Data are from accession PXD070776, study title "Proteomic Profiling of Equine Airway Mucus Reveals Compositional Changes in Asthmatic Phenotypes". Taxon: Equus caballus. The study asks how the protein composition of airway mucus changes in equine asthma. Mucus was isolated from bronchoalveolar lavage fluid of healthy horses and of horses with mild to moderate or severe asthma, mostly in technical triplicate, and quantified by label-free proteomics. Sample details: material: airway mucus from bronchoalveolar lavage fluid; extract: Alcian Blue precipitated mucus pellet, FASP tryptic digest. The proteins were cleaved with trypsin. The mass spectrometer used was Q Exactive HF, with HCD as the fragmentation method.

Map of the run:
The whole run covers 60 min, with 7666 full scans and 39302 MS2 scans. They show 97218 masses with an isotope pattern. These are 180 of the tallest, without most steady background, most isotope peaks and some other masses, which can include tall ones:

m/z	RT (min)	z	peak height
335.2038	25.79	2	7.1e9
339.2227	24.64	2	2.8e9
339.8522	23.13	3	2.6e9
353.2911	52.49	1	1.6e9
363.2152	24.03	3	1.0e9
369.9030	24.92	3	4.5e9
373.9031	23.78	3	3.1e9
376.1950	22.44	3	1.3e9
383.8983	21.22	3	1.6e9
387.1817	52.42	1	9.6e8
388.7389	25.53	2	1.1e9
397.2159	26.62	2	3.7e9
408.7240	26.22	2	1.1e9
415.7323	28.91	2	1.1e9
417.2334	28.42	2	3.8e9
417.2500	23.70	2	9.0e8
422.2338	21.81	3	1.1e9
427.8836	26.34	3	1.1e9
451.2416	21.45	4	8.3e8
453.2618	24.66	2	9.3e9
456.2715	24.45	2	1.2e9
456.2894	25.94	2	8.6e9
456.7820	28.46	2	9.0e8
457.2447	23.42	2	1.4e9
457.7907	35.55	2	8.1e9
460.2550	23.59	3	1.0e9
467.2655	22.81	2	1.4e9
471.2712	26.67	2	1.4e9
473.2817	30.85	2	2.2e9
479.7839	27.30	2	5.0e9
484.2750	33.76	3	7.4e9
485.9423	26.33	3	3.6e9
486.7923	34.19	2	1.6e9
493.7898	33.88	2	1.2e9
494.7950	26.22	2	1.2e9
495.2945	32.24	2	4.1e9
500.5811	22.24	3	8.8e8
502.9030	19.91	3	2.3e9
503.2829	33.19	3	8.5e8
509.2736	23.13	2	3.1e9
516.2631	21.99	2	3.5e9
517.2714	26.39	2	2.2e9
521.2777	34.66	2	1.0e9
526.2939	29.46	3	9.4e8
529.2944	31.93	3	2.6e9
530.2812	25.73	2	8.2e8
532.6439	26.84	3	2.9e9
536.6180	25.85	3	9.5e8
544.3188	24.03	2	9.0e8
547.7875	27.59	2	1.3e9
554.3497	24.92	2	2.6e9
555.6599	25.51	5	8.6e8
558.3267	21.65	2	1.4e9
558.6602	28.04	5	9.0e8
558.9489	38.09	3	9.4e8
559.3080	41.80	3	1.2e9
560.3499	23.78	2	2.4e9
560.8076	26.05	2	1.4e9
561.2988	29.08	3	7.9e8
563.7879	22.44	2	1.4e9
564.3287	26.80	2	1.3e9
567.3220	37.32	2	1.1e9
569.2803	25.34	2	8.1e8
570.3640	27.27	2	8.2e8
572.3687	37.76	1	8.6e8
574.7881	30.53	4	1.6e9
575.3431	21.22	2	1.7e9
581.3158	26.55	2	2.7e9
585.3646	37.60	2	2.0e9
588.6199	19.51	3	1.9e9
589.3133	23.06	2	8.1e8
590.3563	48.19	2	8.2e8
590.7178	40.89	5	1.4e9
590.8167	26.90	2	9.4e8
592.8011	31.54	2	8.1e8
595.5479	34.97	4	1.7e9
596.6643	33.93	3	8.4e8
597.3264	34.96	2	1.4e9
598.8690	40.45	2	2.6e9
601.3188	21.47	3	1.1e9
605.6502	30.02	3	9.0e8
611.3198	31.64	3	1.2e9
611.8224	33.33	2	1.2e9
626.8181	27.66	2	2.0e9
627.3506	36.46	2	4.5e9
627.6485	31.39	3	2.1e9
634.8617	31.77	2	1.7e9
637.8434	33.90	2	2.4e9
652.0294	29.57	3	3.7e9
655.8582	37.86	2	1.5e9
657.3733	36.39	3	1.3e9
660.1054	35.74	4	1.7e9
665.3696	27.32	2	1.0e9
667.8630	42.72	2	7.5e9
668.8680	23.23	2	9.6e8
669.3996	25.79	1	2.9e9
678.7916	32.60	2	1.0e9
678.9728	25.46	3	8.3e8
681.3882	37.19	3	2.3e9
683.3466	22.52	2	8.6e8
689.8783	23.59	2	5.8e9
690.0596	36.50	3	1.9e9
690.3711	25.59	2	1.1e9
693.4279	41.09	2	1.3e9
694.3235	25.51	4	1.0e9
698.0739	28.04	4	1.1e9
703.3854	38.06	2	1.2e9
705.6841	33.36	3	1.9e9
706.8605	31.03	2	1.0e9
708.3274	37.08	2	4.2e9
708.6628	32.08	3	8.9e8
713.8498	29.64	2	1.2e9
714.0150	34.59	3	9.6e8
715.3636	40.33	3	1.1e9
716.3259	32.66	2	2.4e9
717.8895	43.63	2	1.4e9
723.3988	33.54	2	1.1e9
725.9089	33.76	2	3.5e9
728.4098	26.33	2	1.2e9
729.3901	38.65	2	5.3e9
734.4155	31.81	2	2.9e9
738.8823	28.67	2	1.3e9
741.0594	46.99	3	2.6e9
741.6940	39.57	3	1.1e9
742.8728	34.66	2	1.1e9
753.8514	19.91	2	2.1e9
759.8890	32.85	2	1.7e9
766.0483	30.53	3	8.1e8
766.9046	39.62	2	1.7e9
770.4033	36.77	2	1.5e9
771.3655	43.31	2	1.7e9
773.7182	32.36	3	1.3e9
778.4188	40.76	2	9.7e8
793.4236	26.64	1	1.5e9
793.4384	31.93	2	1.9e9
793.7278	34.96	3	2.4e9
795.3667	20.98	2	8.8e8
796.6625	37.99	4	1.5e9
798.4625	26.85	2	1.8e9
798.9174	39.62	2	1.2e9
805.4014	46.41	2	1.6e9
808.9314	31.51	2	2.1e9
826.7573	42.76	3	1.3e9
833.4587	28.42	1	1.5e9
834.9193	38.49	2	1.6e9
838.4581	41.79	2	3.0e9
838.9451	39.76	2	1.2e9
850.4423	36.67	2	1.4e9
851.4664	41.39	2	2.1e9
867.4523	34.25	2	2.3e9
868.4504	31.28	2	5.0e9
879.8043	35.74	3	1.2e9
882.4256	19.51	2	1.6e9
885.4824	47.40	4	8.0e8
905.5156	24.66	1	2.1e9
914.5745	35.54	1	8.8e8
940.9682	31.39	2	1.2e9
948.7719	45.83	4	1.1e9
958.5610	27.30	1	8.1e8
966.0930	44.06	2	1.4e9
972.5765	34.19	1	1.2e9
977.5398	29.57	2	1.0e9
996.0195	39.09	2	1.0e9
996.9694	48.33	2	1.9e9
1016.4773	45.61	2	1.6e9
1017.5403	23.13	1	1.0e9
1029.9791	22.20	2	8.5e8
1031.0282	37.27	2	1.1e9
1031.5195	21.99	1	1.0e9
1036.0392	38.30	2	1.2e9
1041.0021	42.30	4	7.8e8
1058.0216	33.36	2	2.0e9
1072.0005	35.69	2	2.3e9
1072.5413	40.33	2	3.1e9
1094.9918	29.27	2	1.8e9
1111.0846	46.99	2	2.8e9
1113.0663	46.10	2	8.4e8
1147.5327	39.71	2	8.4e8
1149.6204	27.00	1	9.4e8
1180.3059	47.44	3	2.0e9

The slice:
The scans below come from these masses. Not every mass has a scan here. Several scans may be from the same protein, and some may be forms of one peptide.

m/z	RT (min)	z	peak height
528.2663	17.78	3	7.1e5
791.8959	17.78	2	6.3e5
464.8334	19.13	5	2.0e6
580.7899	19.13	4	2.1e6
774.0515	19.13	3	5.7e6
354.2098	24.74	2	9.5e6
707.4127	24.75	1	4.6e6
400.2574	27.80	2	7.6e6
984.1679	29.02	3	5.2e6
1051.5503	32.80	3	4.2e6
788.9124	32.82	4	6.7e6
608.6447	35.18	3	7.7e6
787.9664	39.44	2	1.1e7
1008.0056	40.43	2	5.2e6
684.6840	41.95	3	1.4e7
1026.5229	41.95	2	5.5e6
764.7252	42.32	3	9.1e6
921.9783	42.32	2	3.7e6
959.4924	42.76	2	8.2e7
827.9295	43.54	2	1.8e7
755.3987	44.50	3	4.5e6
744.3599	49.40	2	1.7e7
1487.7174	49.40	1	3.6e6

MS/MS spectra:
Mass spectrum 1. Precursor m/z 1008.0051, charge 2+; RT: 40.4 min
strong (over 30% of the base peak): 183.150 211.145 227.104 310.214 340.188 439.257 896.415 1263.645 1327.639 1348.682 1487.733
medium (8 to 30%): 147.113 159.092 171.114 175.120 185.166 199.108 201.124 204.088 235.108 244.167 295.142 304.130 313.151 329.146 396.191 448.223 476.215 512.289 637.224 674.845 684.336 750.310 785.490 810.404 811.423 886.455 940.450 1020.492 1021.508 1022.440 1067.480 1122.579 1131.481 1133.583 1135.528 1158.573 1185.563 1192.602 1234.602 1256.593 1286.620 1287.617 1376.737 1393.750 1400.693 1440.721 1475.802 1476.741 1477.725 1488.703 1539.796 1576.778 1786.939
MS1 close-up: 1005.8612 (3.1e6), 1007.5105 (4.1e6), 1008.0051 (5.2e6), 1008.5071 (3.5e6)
Fragment annotation: 175.120 is y1 +R, 1185.563 is y11, 1256.593 is y12 +A, 1327.639 is y13 +A, 1440.721 is y14 +I, 1539.796 is y15 +V, 476.215 is b5, 1192.602 is y12-CH4SO, 1263.645 is y13-CH4SO, 811.423 is y16-NH3^2, 235.108 is a2, 448.223 is a5
Peptide candidates:
1. FDGGVVIAADM(+15.99)LGSYGSLAR | 90%
Protein: Proteasome subunit beta (PSMB4, F7DF55)
Another precursor seems to contribute: YASIC(+57.02)QQNGIVPIVEPEILPDGDHDLK, charge 3, m/z 1007.51; its peaks: 147.113 is y1, 684.336 is y6, 896.415 is y8, 1022.440 is b9, 1122.579 is y10, 1135.528 is b10, 1348.682 is y12, 1477.725 is y13, 1786.939 is y16

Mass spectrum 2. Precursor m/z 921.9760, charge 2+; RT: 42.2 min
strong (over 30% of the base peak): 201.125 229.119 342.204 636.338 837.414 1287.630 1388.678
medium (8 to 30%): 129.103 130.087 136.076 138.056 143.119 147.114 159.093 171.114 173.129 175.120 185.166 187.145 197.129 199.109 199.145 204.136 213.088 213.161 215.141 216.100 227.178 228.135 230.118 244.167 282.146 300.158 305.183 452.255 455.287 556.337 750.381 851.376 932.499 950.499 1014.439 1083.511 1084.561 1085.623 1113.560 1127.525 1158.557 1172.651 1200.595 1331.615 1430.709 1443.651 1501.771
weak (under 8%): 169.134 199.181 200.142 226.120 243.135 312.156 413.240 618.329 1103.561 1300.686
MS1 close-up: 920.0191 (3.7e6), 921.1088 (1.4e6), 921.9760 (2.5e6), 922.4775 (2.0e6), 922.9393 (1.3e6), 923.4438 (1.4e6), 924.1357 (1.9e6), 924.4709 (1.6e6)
Fragment annotation: 147.114 is y1 +K, 204.136 is y2 +G, 305.183 is y3 +T, 452.255 is y4 +F, 636.338 is y6 +PS, 750.381 is y7 +N, 837.414 is y8 +S, 950.499 is y9 +L, 1113.560 is y10 +Y, 1200.595 is y11 +S, 1287.630 is y12 +S, 1388.678 is y13 +T, 1501.771 is y14 +L, 229.119 is b2 +DL, 342.204 is b3 +L, 455.287 is b4 +L, 556.337 is b5 +T, 129.103 is y1-H2O, 130.087 is y1-NH3, 618.329 is y6-H2O, 201.125 is a2, 187.145 is internal LT-CO, 197.129 is internal LT-H2O, 199.181 is internal LL-CO, 215.141 is internal LT, 227.178 is internal LL, 136.076 is Y immonium
Peptide candidates:
1. DLLLTSSYLSNPSFTGK | 90%
Protein: Solute carrier family 3 member 2 (SLC3A2, A0A3Q2HBF9)

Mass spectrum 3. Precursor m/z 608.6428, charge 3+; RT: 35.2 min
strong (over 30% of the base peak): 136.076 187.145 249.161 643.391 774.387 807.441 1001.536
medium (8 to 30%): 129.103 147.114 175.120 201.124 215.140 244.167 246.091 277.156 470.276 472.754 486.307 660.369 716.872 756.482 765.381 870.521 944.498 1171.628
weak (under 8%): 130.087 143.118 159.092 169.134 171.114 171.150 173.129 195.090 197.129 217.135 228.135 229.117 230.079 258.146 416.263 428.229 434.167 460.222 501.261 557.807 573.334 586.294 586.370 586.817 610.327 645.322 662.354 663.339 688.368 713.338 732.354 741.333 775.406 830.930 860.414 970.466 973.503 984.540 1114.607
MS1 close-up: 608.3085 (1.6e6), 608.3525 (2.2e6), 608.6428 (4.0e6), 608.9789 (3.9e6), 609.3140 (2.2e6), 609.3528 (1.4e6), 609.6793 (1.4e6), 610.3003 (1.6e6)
Fragment annotation: 175.120 is y1 +R, 486.307 is y4 +PLT, 573.334 is y5 +S, 660.369 is y6 +S, 807.441 is y7 +F, 944.498 is y8 +H, 472.754 is y8^2, 501.261 is y9^2 +G, 1114.607 is y10 +L, 557.807 is y10^2, 1171.628 is y11 +G, 688.368 is y13^2 +GF, 716.872 is y14^2 +G, 774.387 is y15^2 +D, 830.930 is y16^2 +I, 277.156 is b2 +YI, 765.381 is y15-H2O^2, 249.161 is a2, 143.118 is internal GL-CO, 171.114 is internal GL, 195.090 is internal GH, 201.124 is internal ID-CO, 228.135 is internal GLG, 229.117 is internal ID, 230.079 is internal DGG, 136.076 is Y immonium
Peptide candidates:
1. YIDGGFGLGHFSSPLTR | 99%
Protein: Amine oxidase (G6PC1, F7DLT3)
Another precursor seems to contribute: TLMNLGGLAVAR, charge 2, m/z 608.35; its peaks: 215.140 is b2, 416.263 is y4, 460.222 is b4, 586.370 is y6, 643.391 is y7, 756.482 is y8, 870.521 is y9

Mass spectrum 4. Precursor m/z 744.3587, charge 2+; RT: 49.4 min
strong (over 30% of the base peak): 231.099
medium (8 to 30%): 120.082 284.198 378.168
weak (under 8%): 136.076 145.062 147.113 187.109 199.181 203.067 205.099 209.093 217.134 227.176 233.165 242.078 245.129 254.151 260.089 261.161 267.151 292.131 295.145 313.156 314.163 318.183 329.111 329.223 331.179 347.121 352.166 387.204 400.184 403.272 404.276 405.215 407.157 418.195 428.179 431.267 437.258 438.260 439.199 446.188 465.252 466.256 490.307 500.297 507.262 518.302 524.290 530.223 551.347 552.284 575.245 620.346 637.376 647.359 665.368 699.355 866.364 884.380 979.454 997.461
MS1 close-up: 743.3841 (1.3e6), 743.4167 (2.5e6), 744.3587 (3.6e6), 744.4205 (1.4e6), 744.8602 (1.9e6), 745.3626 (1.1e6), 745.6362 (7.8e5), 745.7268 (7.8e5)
Fragment annotation: 231.099 is y2 +PD, 378.168 is y3 +F, 145.062 is b2 +GS, 260.089 is b3 +D, 347.121 is b4 +S, 446.188 is b5 +V, 884.380 is b9, 997.461 is b10 +L, 242.078 is b3-H2O, 329.111 is b4-H2O, 428.179 is b5-H2O, 575.245 is b6-H2O, 866.364 is b9-H2O, 979.454 is b10-H2O, 418.195 is a5, 187.109 is internal SV, 199.181 is internal LL-CO, 203.067 is internal SD, 205.099 is internal GF, 217.134 is internal FP-CO, 227.176 is internal LL, 233.165 is internal FL-CO, 245.129 is internal FP, 261.161 is internal FL, 292.131 is internal FSG, 318.183 is internal GFL, 405.215 is internal SGFL, 431.267 is internal GFLL, 439.199 is internal FSGF, 120.082 is F immonium
Peptide candidates:
1. GSDSVFSGFLLFPD | 99%
Protein: Adiponectin B (ADIB, A0A3B0ITF5)

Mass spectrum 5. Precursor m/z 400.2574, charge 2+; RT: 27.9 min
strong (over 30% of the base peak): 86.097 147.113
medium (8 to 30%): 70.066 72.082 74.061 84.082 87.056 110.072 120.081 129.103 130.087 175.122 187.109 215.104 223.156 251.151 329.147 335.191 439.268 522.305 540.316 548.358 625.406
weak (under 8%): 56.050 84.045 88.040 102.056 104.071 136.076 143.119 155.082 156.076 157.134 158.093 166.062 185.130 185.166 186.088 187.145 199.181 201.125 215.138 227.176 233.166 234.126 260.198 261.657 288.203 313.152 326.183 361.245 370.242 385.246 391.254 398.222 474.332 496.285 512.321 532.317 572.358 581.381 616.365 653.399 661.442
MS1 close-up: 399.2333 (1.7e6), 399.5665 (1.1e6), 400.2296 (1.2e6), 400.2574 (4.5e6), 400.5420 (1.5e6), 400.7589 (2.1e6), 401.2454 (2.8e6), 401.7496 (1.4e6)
Fragment annotation: nothing assigned
Peptide candidates: not identified

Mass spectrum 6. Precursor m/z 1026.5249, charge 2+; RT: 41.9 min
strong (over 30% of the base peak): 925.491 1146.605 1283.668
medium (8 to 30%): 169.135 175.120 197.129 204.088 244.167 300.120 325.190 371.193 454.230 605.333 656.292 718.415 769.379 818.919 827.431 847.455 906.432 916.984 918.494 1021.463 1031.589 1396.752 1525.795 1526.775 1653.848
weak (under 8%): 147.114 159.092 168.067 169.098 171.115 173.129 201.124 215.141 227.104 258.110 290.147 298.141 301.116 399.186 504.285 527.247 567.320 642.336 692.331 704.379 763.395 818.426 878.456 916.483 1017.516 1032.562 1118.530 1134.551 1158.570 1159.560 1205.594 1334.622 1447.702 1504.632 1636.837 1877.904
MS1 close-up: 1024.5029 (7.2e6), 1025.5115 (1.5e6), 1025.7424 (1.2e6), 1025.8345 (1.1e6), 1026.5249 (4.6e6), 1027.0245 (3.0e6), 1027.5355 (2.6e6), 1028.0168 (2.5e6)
Fragment annotation: 175.120 is y1 +R, 290.147 is y2 +D, 504.285 is y4 +TL, 605.333 is y5 +T, 718.415 is y6 +I, 847.455 is y7 +E, 918.494 is y8 +A, 1031.589 is y9 +L, 1146.605 is y10 +D, 1283.668 is y11 +H, 642.336 is y11^2, 1396.752 is y12 +L, 1525.795 is y13 +E, 763.395 is y13^2, 1653.848 is y14 +Q, 827.431 is y14^2, 925.491 is y16^2 +PV, 300.120 is b3 +SDP, 399.186 is b4 +V, 527.247 is b5 +Q, 656.292 is b6 +E, 769.379 is b7 +L, 906.432 is b8 +H, 1021.463 is b9 +D, 1134.551 is b10 +L, 1205.594 is b11 +A, 1334.622 is b12 +E, 1447.702 is b13 +I, 1877.904 is b17, 1636.837 is y14-NH3, 818.426 is y14-H2O^2, 818.919 is y14-NH3^2, 916.483 is y16-H2O^2, 916.984 is y16-NH3^2, 371.193 is a4, 1017.516 is parent-H2O^2, 169.135 is internal PV-CO, 197.129 is internal PV, 215.141 is internal IT, 258.110 is internal QE, 325.190 is internal PVQ, 454.230 is internal PVQE, 567.320 is internal PVQEL, 704.379 is internal PVQELH
Peptide candidates:
1. SDPVQELHDLAEITTLDR | 99%
Protein: Endoplasmic reticulum resident protein 44 (ERP44, A0A9L0SY49)

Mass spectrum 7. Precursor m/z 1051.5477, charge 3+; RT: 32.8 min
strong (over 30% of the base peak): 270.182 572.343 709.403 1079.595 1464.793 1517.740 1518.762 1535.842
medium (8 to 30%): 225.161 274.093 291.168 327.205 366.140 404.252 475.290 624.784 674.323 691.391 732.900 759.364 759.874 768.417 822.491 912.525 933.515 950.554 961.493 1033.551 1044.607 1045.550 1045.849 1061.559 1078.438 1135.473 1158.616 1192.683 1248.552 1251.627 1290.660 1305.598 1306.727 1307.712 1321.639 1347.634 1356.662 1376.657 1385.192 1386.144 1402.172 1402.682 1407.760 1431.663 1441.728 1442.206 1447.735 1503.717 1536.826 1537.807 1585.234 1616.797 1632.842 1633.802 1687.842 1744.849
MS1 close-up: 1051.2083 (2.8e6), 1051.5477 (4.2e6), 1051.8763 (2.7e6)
Fragment annotation: 291.168 is y3 +GSK, 404.252 is y4 +L, 475.290 is y5 +A, 572.343 is y6 +P, 709.403 is y7 +H, 822.491 is y8 +I, 950.554 is y9 +Q, 1079.595 is y10 +E, 1192.683 is y11 +L, 1306.727 is y12 +N, 1407.760 is y13 +T, 1464.793 is y14 +G, 732.900 is y14^2, 1535.842 is y15 +A, 768.417 is y15^2, 1251.627 is y23^2, 1356.662 is y25^2 +PI, 1385.192 is y26^2 +G, 1441.728 is y27^2 +L, 961.493 is y27^3, 270.182 is b3 +GIV, 1158.616 is b11, 1402.682 is b13 +ED, 1517.740 is b14 +D, 759.364 is b14^2, 1616.797 is b15 +V, 1687.842 is b16 +A, 1744.849 is b17 +G, 1290.660 is b24^2, 691.391 is y7-H2O, 933.515 is y9-NH3, 1061.559 is y10-H2O, 1447.735 is y14-NH3, 1376.657 is y26-NH3^2, 1045.550 is parent-NH3^3
Peptide candidates:
1. GIVLGPIHENQEDDVAGTNLEQIHPALGSK via the M+1 peak | 99%
Protein: Solute carrier family 3 member 2 (SLC3A2, A0A3Q2HBF9)

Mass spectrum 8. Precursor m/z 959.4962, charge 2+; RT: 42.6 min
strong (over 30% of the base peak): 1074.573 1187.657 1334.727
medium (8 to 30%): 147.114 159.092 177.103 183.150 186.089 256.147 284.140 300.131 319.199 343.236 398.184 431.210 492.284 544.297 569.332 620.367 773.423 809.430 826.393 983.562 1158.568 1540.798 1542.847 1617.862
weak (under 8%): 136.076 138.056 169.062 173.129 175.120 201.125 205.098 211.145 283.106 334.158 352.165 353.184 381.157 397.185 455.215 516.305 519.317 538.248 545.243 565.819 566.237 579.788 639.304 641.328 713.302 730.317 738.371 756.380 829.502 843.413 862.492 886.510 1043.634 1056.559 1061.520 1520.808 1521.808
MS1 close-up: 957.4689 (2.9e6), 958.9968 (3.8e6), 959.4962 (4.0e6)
Fragment annotation: 147.114 is y1 +K, 319.199 is y3 +AT, 519.317 is y5 +TV, 620.367 is y6 +T, 862.492 is y8 +EI, 1074.573 is y10 +PD, 1187.657 is y11 +L, 1334.727 is y12 +F, 1520.808 is y13 +W, 1617.862 is y14 +P, 809.430 is y14^2, 186.089 is b2 +GQ, 300.131 is b3 +N, 397.185 is b4 +P, 843.413 is b7 +WFL, 1056.559 is y10-H2O, 169.062 is b2-NH3, 283.106 is b3-NH3, 566.237 is b5-NH3, 713.302 is b6-NH3, 826.393 is b7-NH3, 173.129 is internal TV-CO, 183.150 is internal LP-CO, 201.125 is internal TV, 211.145 is internal LP, 256.147 is internal PW-CO, 284.140 is internal PW, 334.158 is internal WF, 398.184 is internal NPW, 431.210 is internal PWF, 455.215 is internal LPDE, 544.297 is internal PWFL, 756.380 is internal PWFLPD, 159.092 is W immonium, 1521.808 is y13 M+1
Peptide candidates:
1. GQNPWFLPDEITTVATK via the M+1 peak | 99%
Protein: Solute carrier family 3 member 2 (SLC3A2, A0A3Q2HBF9)

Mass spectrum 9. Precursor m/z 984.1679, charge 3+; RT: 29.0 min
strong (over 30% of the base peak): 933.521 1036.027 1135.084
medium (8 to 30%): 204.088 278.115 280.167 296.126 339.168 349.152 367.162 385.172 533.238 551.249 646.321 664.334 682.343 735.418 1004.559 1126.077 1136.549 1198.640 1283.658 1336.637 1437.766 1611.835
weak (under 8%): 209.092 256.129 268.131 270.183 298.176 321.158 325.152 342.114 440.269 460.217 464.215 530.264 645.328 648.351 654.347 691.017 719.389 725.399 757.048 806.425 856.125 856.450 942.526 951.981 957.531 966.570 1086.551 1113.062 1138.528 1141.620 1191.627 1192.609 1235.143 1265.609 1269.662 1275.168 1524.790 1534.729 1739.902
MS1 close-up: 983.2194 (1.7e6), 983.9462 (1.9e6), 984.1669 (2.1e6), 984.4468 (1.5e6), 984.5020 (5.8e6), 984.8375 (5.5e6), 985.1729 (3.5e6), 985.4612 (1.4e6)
Fragment annotation: 440.269 is y4, 735.418 is y7 +PPT, 933.521 is y9 +PT, 1004.559 is y10 +A, 1141.620 is y11 +H, 1198.640 is y12 +G, 1269.662 is y13 +A, 1437.766 is y15 +PA, 719.389 is y15^2, 1524.790 is y16 +S, 1611.835 is y17 +S, 806.425 is y17^2, 1739.902 is y18 +Q, 951.981 is y19^2 +Y, 1036.027 is y21^2 +PA, 1086.551 is y22^2 +T, 1135.084 is y23^2 +P, 1191.627 is y24^2 +I, 1235.143 is y25^2 +S, 1283.658 is y26^2 +P, 385.172 is b4, 682.343 is b7 +PSI, 1126.077 is y23-H2O^2, 209.092 is b2-H2O, 296.126 is b3-H2O, 367.162 is b4-H2O, 464.215 is b5-H2O, 551.249 is b6-H2O, 664.334 is b7-H2O, 654.347 is a7, 256.129 is internal PSA, 280.167 is internal PSI-H2O, 298.176 is internal PSI, 530.264 is internal PTPAY
Peptide candidates:
1. EPSAPSIPTPAYQSSPAAGHAPTPPTPAPR | 99%
Protein: Programmed cell death 6-interacting protein (PDCD6IP, A0A3Q2HWB5)

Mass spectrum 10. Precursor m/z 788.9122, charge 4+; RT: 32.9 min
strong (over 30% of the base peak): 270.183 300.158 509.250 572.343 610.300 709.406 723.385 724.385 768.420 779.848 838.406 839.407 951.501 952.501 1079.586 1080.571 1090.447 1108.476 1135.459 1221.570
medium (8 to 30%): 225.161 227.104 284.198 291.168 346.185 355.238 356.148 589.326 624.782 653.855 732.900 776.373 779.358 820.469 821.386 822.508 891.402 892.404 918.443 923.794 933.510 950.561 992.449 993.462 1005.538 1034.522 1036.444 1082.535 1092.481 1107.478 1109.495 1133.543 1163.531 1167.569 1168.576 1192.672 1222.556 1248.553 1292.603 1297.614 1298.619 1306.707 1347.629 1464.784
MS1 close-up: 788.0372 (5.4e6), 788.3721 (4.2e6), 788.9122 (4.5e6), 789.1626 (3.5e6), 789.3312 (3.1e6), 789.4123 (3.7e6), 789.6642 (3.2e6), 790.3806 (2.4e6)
Fragment annotation: 291.168 is y3 +GSK, 572.343 is y6 +PAL, 709.406 is y7 +H, 950.561 is y9 +QI, 1079.586 is y10 +E, 1192.672 is y11 +L, 1306.707 is y12 +N, 653.855 is y12^2, 1464.784 is y14 +GT, 732.900 is y14^2, 768.420 is y15^2 +A, 923.794 is y26^3, 270.183 is b3 +GIV, 933.510 is y9-NH3, 724.385 is y14-NH3^2
Peptide candidates:
1. GIVLGPIHENQEDDVAGTNLEQIHPALGSK via the M+1 peak | 85%
Protein: Solute carrier family 3 member 2 (SLC3A2, A0A3Q2HBF9)

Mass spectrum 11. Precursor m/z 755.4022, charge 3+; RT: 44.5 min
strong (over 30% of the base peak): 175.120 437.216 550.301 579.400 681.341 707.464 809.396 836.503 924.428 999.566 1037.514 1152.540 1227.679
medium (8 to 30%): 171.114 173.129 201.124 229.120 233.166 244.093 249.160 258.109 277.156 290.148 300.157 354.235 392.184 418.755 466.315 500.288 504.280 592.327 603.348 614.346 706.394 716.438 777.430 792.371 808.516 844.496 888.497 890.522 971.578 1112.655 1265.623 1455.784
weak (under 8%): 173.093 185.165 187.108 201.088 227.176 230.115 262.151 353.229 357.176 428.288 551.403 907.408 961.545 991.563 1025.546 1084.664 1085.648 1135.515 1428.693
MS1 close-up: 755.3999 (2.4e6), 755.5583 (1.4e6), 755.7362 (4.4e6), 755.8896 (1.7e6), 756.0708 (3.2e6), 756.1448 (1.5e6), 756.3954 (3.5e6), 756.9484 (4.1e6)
Fragment annotation: 175.120 is y1 +R, 290.148 is y2 +D, 437.216 is y3 +F, 550.301 is y4 +I, 681.341 is y5 +M, 809.396 is y6 +Q, 924.428 is y7 +D, 1037.514 is y8 +I, 1152.540 is y9 +D, 1265.623 is y10 +L, 1428.693 is y11 +Y, 353.229 is b3 +RPV, 466.315 is b4 +L, 579.400 is b5 +I, 707.464 is b6 +Q, 354.235 is b6^2, 836.503 is b7 +E, 418.755 is b7^2, 999.566 is b8 +Y, 500.288 is b8^2, 1112.655 is b9 +L, 1227.679 is b10 +D, 614.346 is b10^2, 1455.784 is b12 +ID, 792.371 is y6-NH3, 907.408 is y7-NH3, 1135.515 is y9-NH3, 551.403 is a5, 971.578 is a8, 1084.664 is a9, 201.124 is internal LD-CO, 227.176 is internal LI, 229.120 is internal LD, 230.115 is internal QE-CO, 244.093 is internal DQ, 249.160 is internal YL-CO, 258.109 is internal QE, 277.156 is internal YL, 357.176 is internal IDQ, 392.184 is internal YLD
Peptide candidates:
1. RPVLIQEYLDIDQMIFDR | 99%
Protein: Amine oxidase (G6PC1, F7DLT3)

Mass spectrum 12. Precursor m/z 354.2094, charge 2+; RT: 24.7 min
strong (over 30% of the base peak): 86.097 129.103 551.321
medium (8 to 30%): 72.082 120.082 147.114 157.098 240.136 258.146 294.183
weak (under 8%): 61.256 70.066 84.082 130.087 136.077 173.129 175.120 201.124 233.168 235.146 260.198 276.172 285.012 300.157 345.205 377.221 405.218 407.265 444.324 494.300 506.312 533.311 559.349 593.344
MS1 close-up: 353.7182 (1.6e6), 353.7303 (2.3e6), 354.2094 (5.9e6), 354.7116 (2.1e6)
Fragment annotation: 147.114 is y1 +K, 294.183 is y2 +F, 407.265 is y3 +L, 494.300 is y4 +S, 551.321 is y5 +G, 157.098 is b2 +GV, 130.087 is y1-NH3, 276.172 is y2-H2O, 533.311 is y5-H2O, 129.103 is a2, 345.205 is parent-H2O^2, 173.129 is internal SL-CO, 201.124 is internal SL, 240.136 is internal GSL-H2O, 258.146 is internal GSL, 405.218 is internal GSLF, 72.082 is V immonium, 84.082 is K-NH3 immonium, 86.097 is L/I immonium, 120.082 is F immonium
Peptide candidates:
1. GVGSLFK | 99%
Protein: Guanylate binding protein family member 6 (GBP6, A0A3Q2LTG3)

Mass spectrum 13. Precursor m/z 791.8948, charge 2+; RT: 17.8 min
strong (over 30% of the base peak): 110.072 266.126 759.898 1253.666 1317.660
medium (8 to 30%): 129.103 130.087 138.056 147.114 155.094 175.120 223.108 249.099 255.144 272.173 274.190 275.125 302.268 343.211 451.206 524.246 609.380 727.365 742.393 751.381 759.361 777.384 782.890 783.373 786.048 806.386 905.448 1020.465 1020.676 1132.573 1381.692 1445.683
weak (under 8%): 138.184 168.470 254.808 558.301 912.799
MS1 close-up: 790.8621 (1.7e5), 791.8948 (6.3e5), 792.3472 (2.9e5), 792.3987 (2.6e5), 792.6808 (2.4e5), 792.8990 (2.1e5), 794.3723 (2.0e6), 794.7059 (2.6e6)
Fragment annotation: 175.120 is y1 +R, 272.173 is y2 +P, 343.211 is y3 +A, 558.301 is y5 +NT, 806.386 is y7 +TM(+15.99), 905.448 is y8 +V, 1132.573 is y10 +NL, 1317.660 is y12 +GQ, 266.126 is b2 +HQ, 451.206 is b4 +GQ, 255.144 is y2-NH3, 1253.666 is y12-CH4SO, 249.099 is b2-NH3, 759.898 is parent-CH4SO^2, 782.890 is parent-H2O^2, 783.373 is parent-NH3^2, 110.072 is H immonium
Peptide candidates:
1. HQGQNLVTM(+15.99)NTAPR | 99%
Protein: Amine oxidase (G6PC1, F7DLT3)

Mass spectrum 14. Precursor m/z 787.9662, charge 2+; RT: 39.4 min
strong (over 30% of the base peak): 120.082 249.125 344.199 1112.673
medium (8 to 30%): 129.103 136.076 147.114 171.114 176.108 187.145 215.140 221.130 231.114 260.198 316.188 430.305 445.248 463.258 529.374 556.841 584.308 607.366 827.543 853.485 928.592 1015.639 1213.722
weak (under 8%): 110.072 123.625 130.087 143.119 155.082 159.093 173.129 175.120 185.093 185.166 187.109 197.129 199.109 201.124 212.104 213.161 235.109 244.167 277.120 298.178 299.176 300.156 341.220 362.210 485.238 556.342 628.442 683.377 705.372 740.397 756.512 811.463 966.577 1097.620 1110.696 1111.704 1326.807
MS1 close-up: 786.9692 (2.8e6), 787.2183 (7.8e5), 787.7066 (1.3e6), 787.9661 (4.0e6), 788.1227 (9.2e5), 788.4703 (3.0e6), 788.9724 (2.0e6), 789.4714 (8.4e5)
Fragment annotation: 147.114 is y1 +K, 260.198 is y2 +L, 430.305 is y4 +GI, 529.374 is y5 +V, 628.442 is y6 +V, 827.543 is y8 +AQ, 928.592 is y9 +T, 1112.673 is y11 +PS, 556.841 is y11^2, 1213.722 is y12 +T, 607.366 is y12^2, 1326.807 is y13 +I, 249.125 is b2 +FT, 362.210 is b3 +I, 463.258 is b4 +T, 129.103 is y1-H2O, 130.087 is y1-NH3, 231.114 is b2-H2O, 344.199 is b3-H2O, 445.248 is b4-H2O, 221.130 is a2, 143.119 is internal GI-CO, 171.114 is internal GI, 185.093 is internal PS, 187.145 is internal TI-CO, 197.129 is internal TI-H2O, 199.109 is internal TP, 215.140 is internal TI, 298.178 is internal TIT-H2O, 316.188 is internal TIT, 485.238 is internal PSTAQ, 584.308 is internal PSTAQV, 120.082 is F immonium
Peptide candidates:
1. FTITPSTAQVVGILK | 99%
Protein: F-actin-capping protein subunit alpha-2 (CAPZA2, Q2QLA8)

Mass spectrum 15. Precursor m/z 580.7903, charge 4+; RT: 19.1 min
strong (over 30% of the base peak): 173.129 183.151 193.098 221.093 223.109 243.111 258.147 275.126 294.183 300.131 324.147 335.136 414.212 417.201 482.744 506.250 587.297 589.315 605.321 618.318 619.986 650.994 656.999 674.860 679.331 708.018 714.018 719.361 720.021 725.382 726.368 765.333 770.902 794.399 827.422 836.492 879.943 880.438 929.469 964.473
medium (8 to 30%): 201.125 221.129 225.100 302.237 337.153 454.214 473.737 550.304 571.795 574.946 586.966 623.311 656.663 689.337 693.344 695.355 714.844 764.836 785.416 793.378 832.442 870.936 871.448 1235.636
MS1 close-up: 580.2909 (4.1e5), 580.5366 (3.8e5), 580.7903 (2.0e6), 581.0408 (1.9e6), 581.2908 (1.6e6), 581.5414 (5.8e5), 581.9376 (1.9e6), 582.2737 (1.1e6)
Fragment annotation: 294.183 is y2 +FK, 589.315 is y5 +SAH, 726.368 is y6 +H, 827.422 is y7 +T, 414.212 is y7^2, 964.473 is y8 +H, 482.744 is y8^2, 1235.636 is y11 +GTI, 618.318 is y11^2, 674.860 is y12^2 +L, 725.382 is y13^2 +T, 879.943 is y16^2 +GDH, 586.966 is y16^3, 929.469 is y17^2 +V, 619.986 is y17^3, 221.093 is b2 +YG, 335.136 is b3 +N, 473.737 is y8-H2O^2, 870.936 is y16-H2O^2, 193.098 is a2, 300.131 is internal GNQ, 880.438 is y16^2 M+1
Peptide candidates:
1. YGNQVGDHTLGTIHTHSAHFK | 99%
Protein: Amine oxidase (G6PC1, F7DLT3)

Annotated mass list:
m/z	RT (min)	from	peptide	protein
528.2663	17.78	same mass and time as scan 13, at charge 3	HQGQNLVTM(+15.99)NTAPR	G6PC1
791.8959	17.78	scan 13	HQGQNLVTM(+15.99)NTAPR	G6PC1
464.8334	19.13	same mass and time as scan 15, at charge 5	YGNQVGDHTLGTIHTHSAHFK	G6PC1
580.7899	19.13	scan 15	YGNQVGDHTLGTIHTHSAHFK	G6PC1
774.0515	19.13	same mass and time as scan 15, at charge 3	YGNQVGDHTLGTIHTHSAHFK	G6PC1
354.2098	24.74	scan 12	GVGSLFK	GBP6
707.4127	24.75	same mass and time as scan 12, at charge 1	GVGSLFK	GBP6
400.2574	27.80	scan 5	unlabelled	-
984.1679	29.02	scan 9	EPSAPSIPTPAYQSSPAAGHAPTPPTPAPR	PDCD6IP
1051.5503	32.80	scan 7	GIVLGPIHENQEDDVAGTNLEQIHPALGSK via the M+1 peak	SLC3A2
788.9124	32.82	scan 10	GIVLGPIHENQEDDVAGTNLEQIHPALGSK via the M+1 peak	SLC3A2
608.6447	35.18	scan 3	YIDGGFGLGHFSSPLTR	G6PC1
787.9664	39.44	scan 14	FTITPSTAQVVGILK	CAPZA2
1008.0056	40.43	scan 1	FDGGVVIAADM(+15.99)LGSYGSLAR	PSMB4
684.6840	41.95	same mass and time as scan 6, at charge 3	SDPVQELHDLAEITTLDR	ERP44
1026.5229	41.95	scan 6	SDPVQELHDLAEITTLDR	ERP44
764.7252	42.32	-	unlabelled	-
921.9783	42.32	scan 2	DLLLTSSYLSNPSFTGK	SLC3A2
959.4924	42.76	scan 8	GQNPWFLPDEITTVATK via the M+1 peak	SLC3A2
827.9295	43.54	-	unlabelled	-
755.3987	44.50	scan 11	RPVLIQEYLDIDQMIFDR	G6PC1
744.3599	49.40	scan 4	GSDSVFSGFLLFPD	ADIB
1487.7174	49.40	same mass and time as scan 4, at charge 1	GSDSVFSGFLLFPD	ADIB

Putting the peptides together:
- Scans 2, 7, 8 and 10: 3 peptides of Solute carrier family 3 member 2 (SLC3A2, A0A3Q2HBF9). These scans cover residues 222-251, 278-294 and 362-378 of its 595 residues.
- Scans 3, 11, 13 and 15: 4 peptides of Amine oxidase (G6PC1, F7DLT3). These scans cover residues 168-185, 202-215, 383-399 and 506-526 of its 791 residues.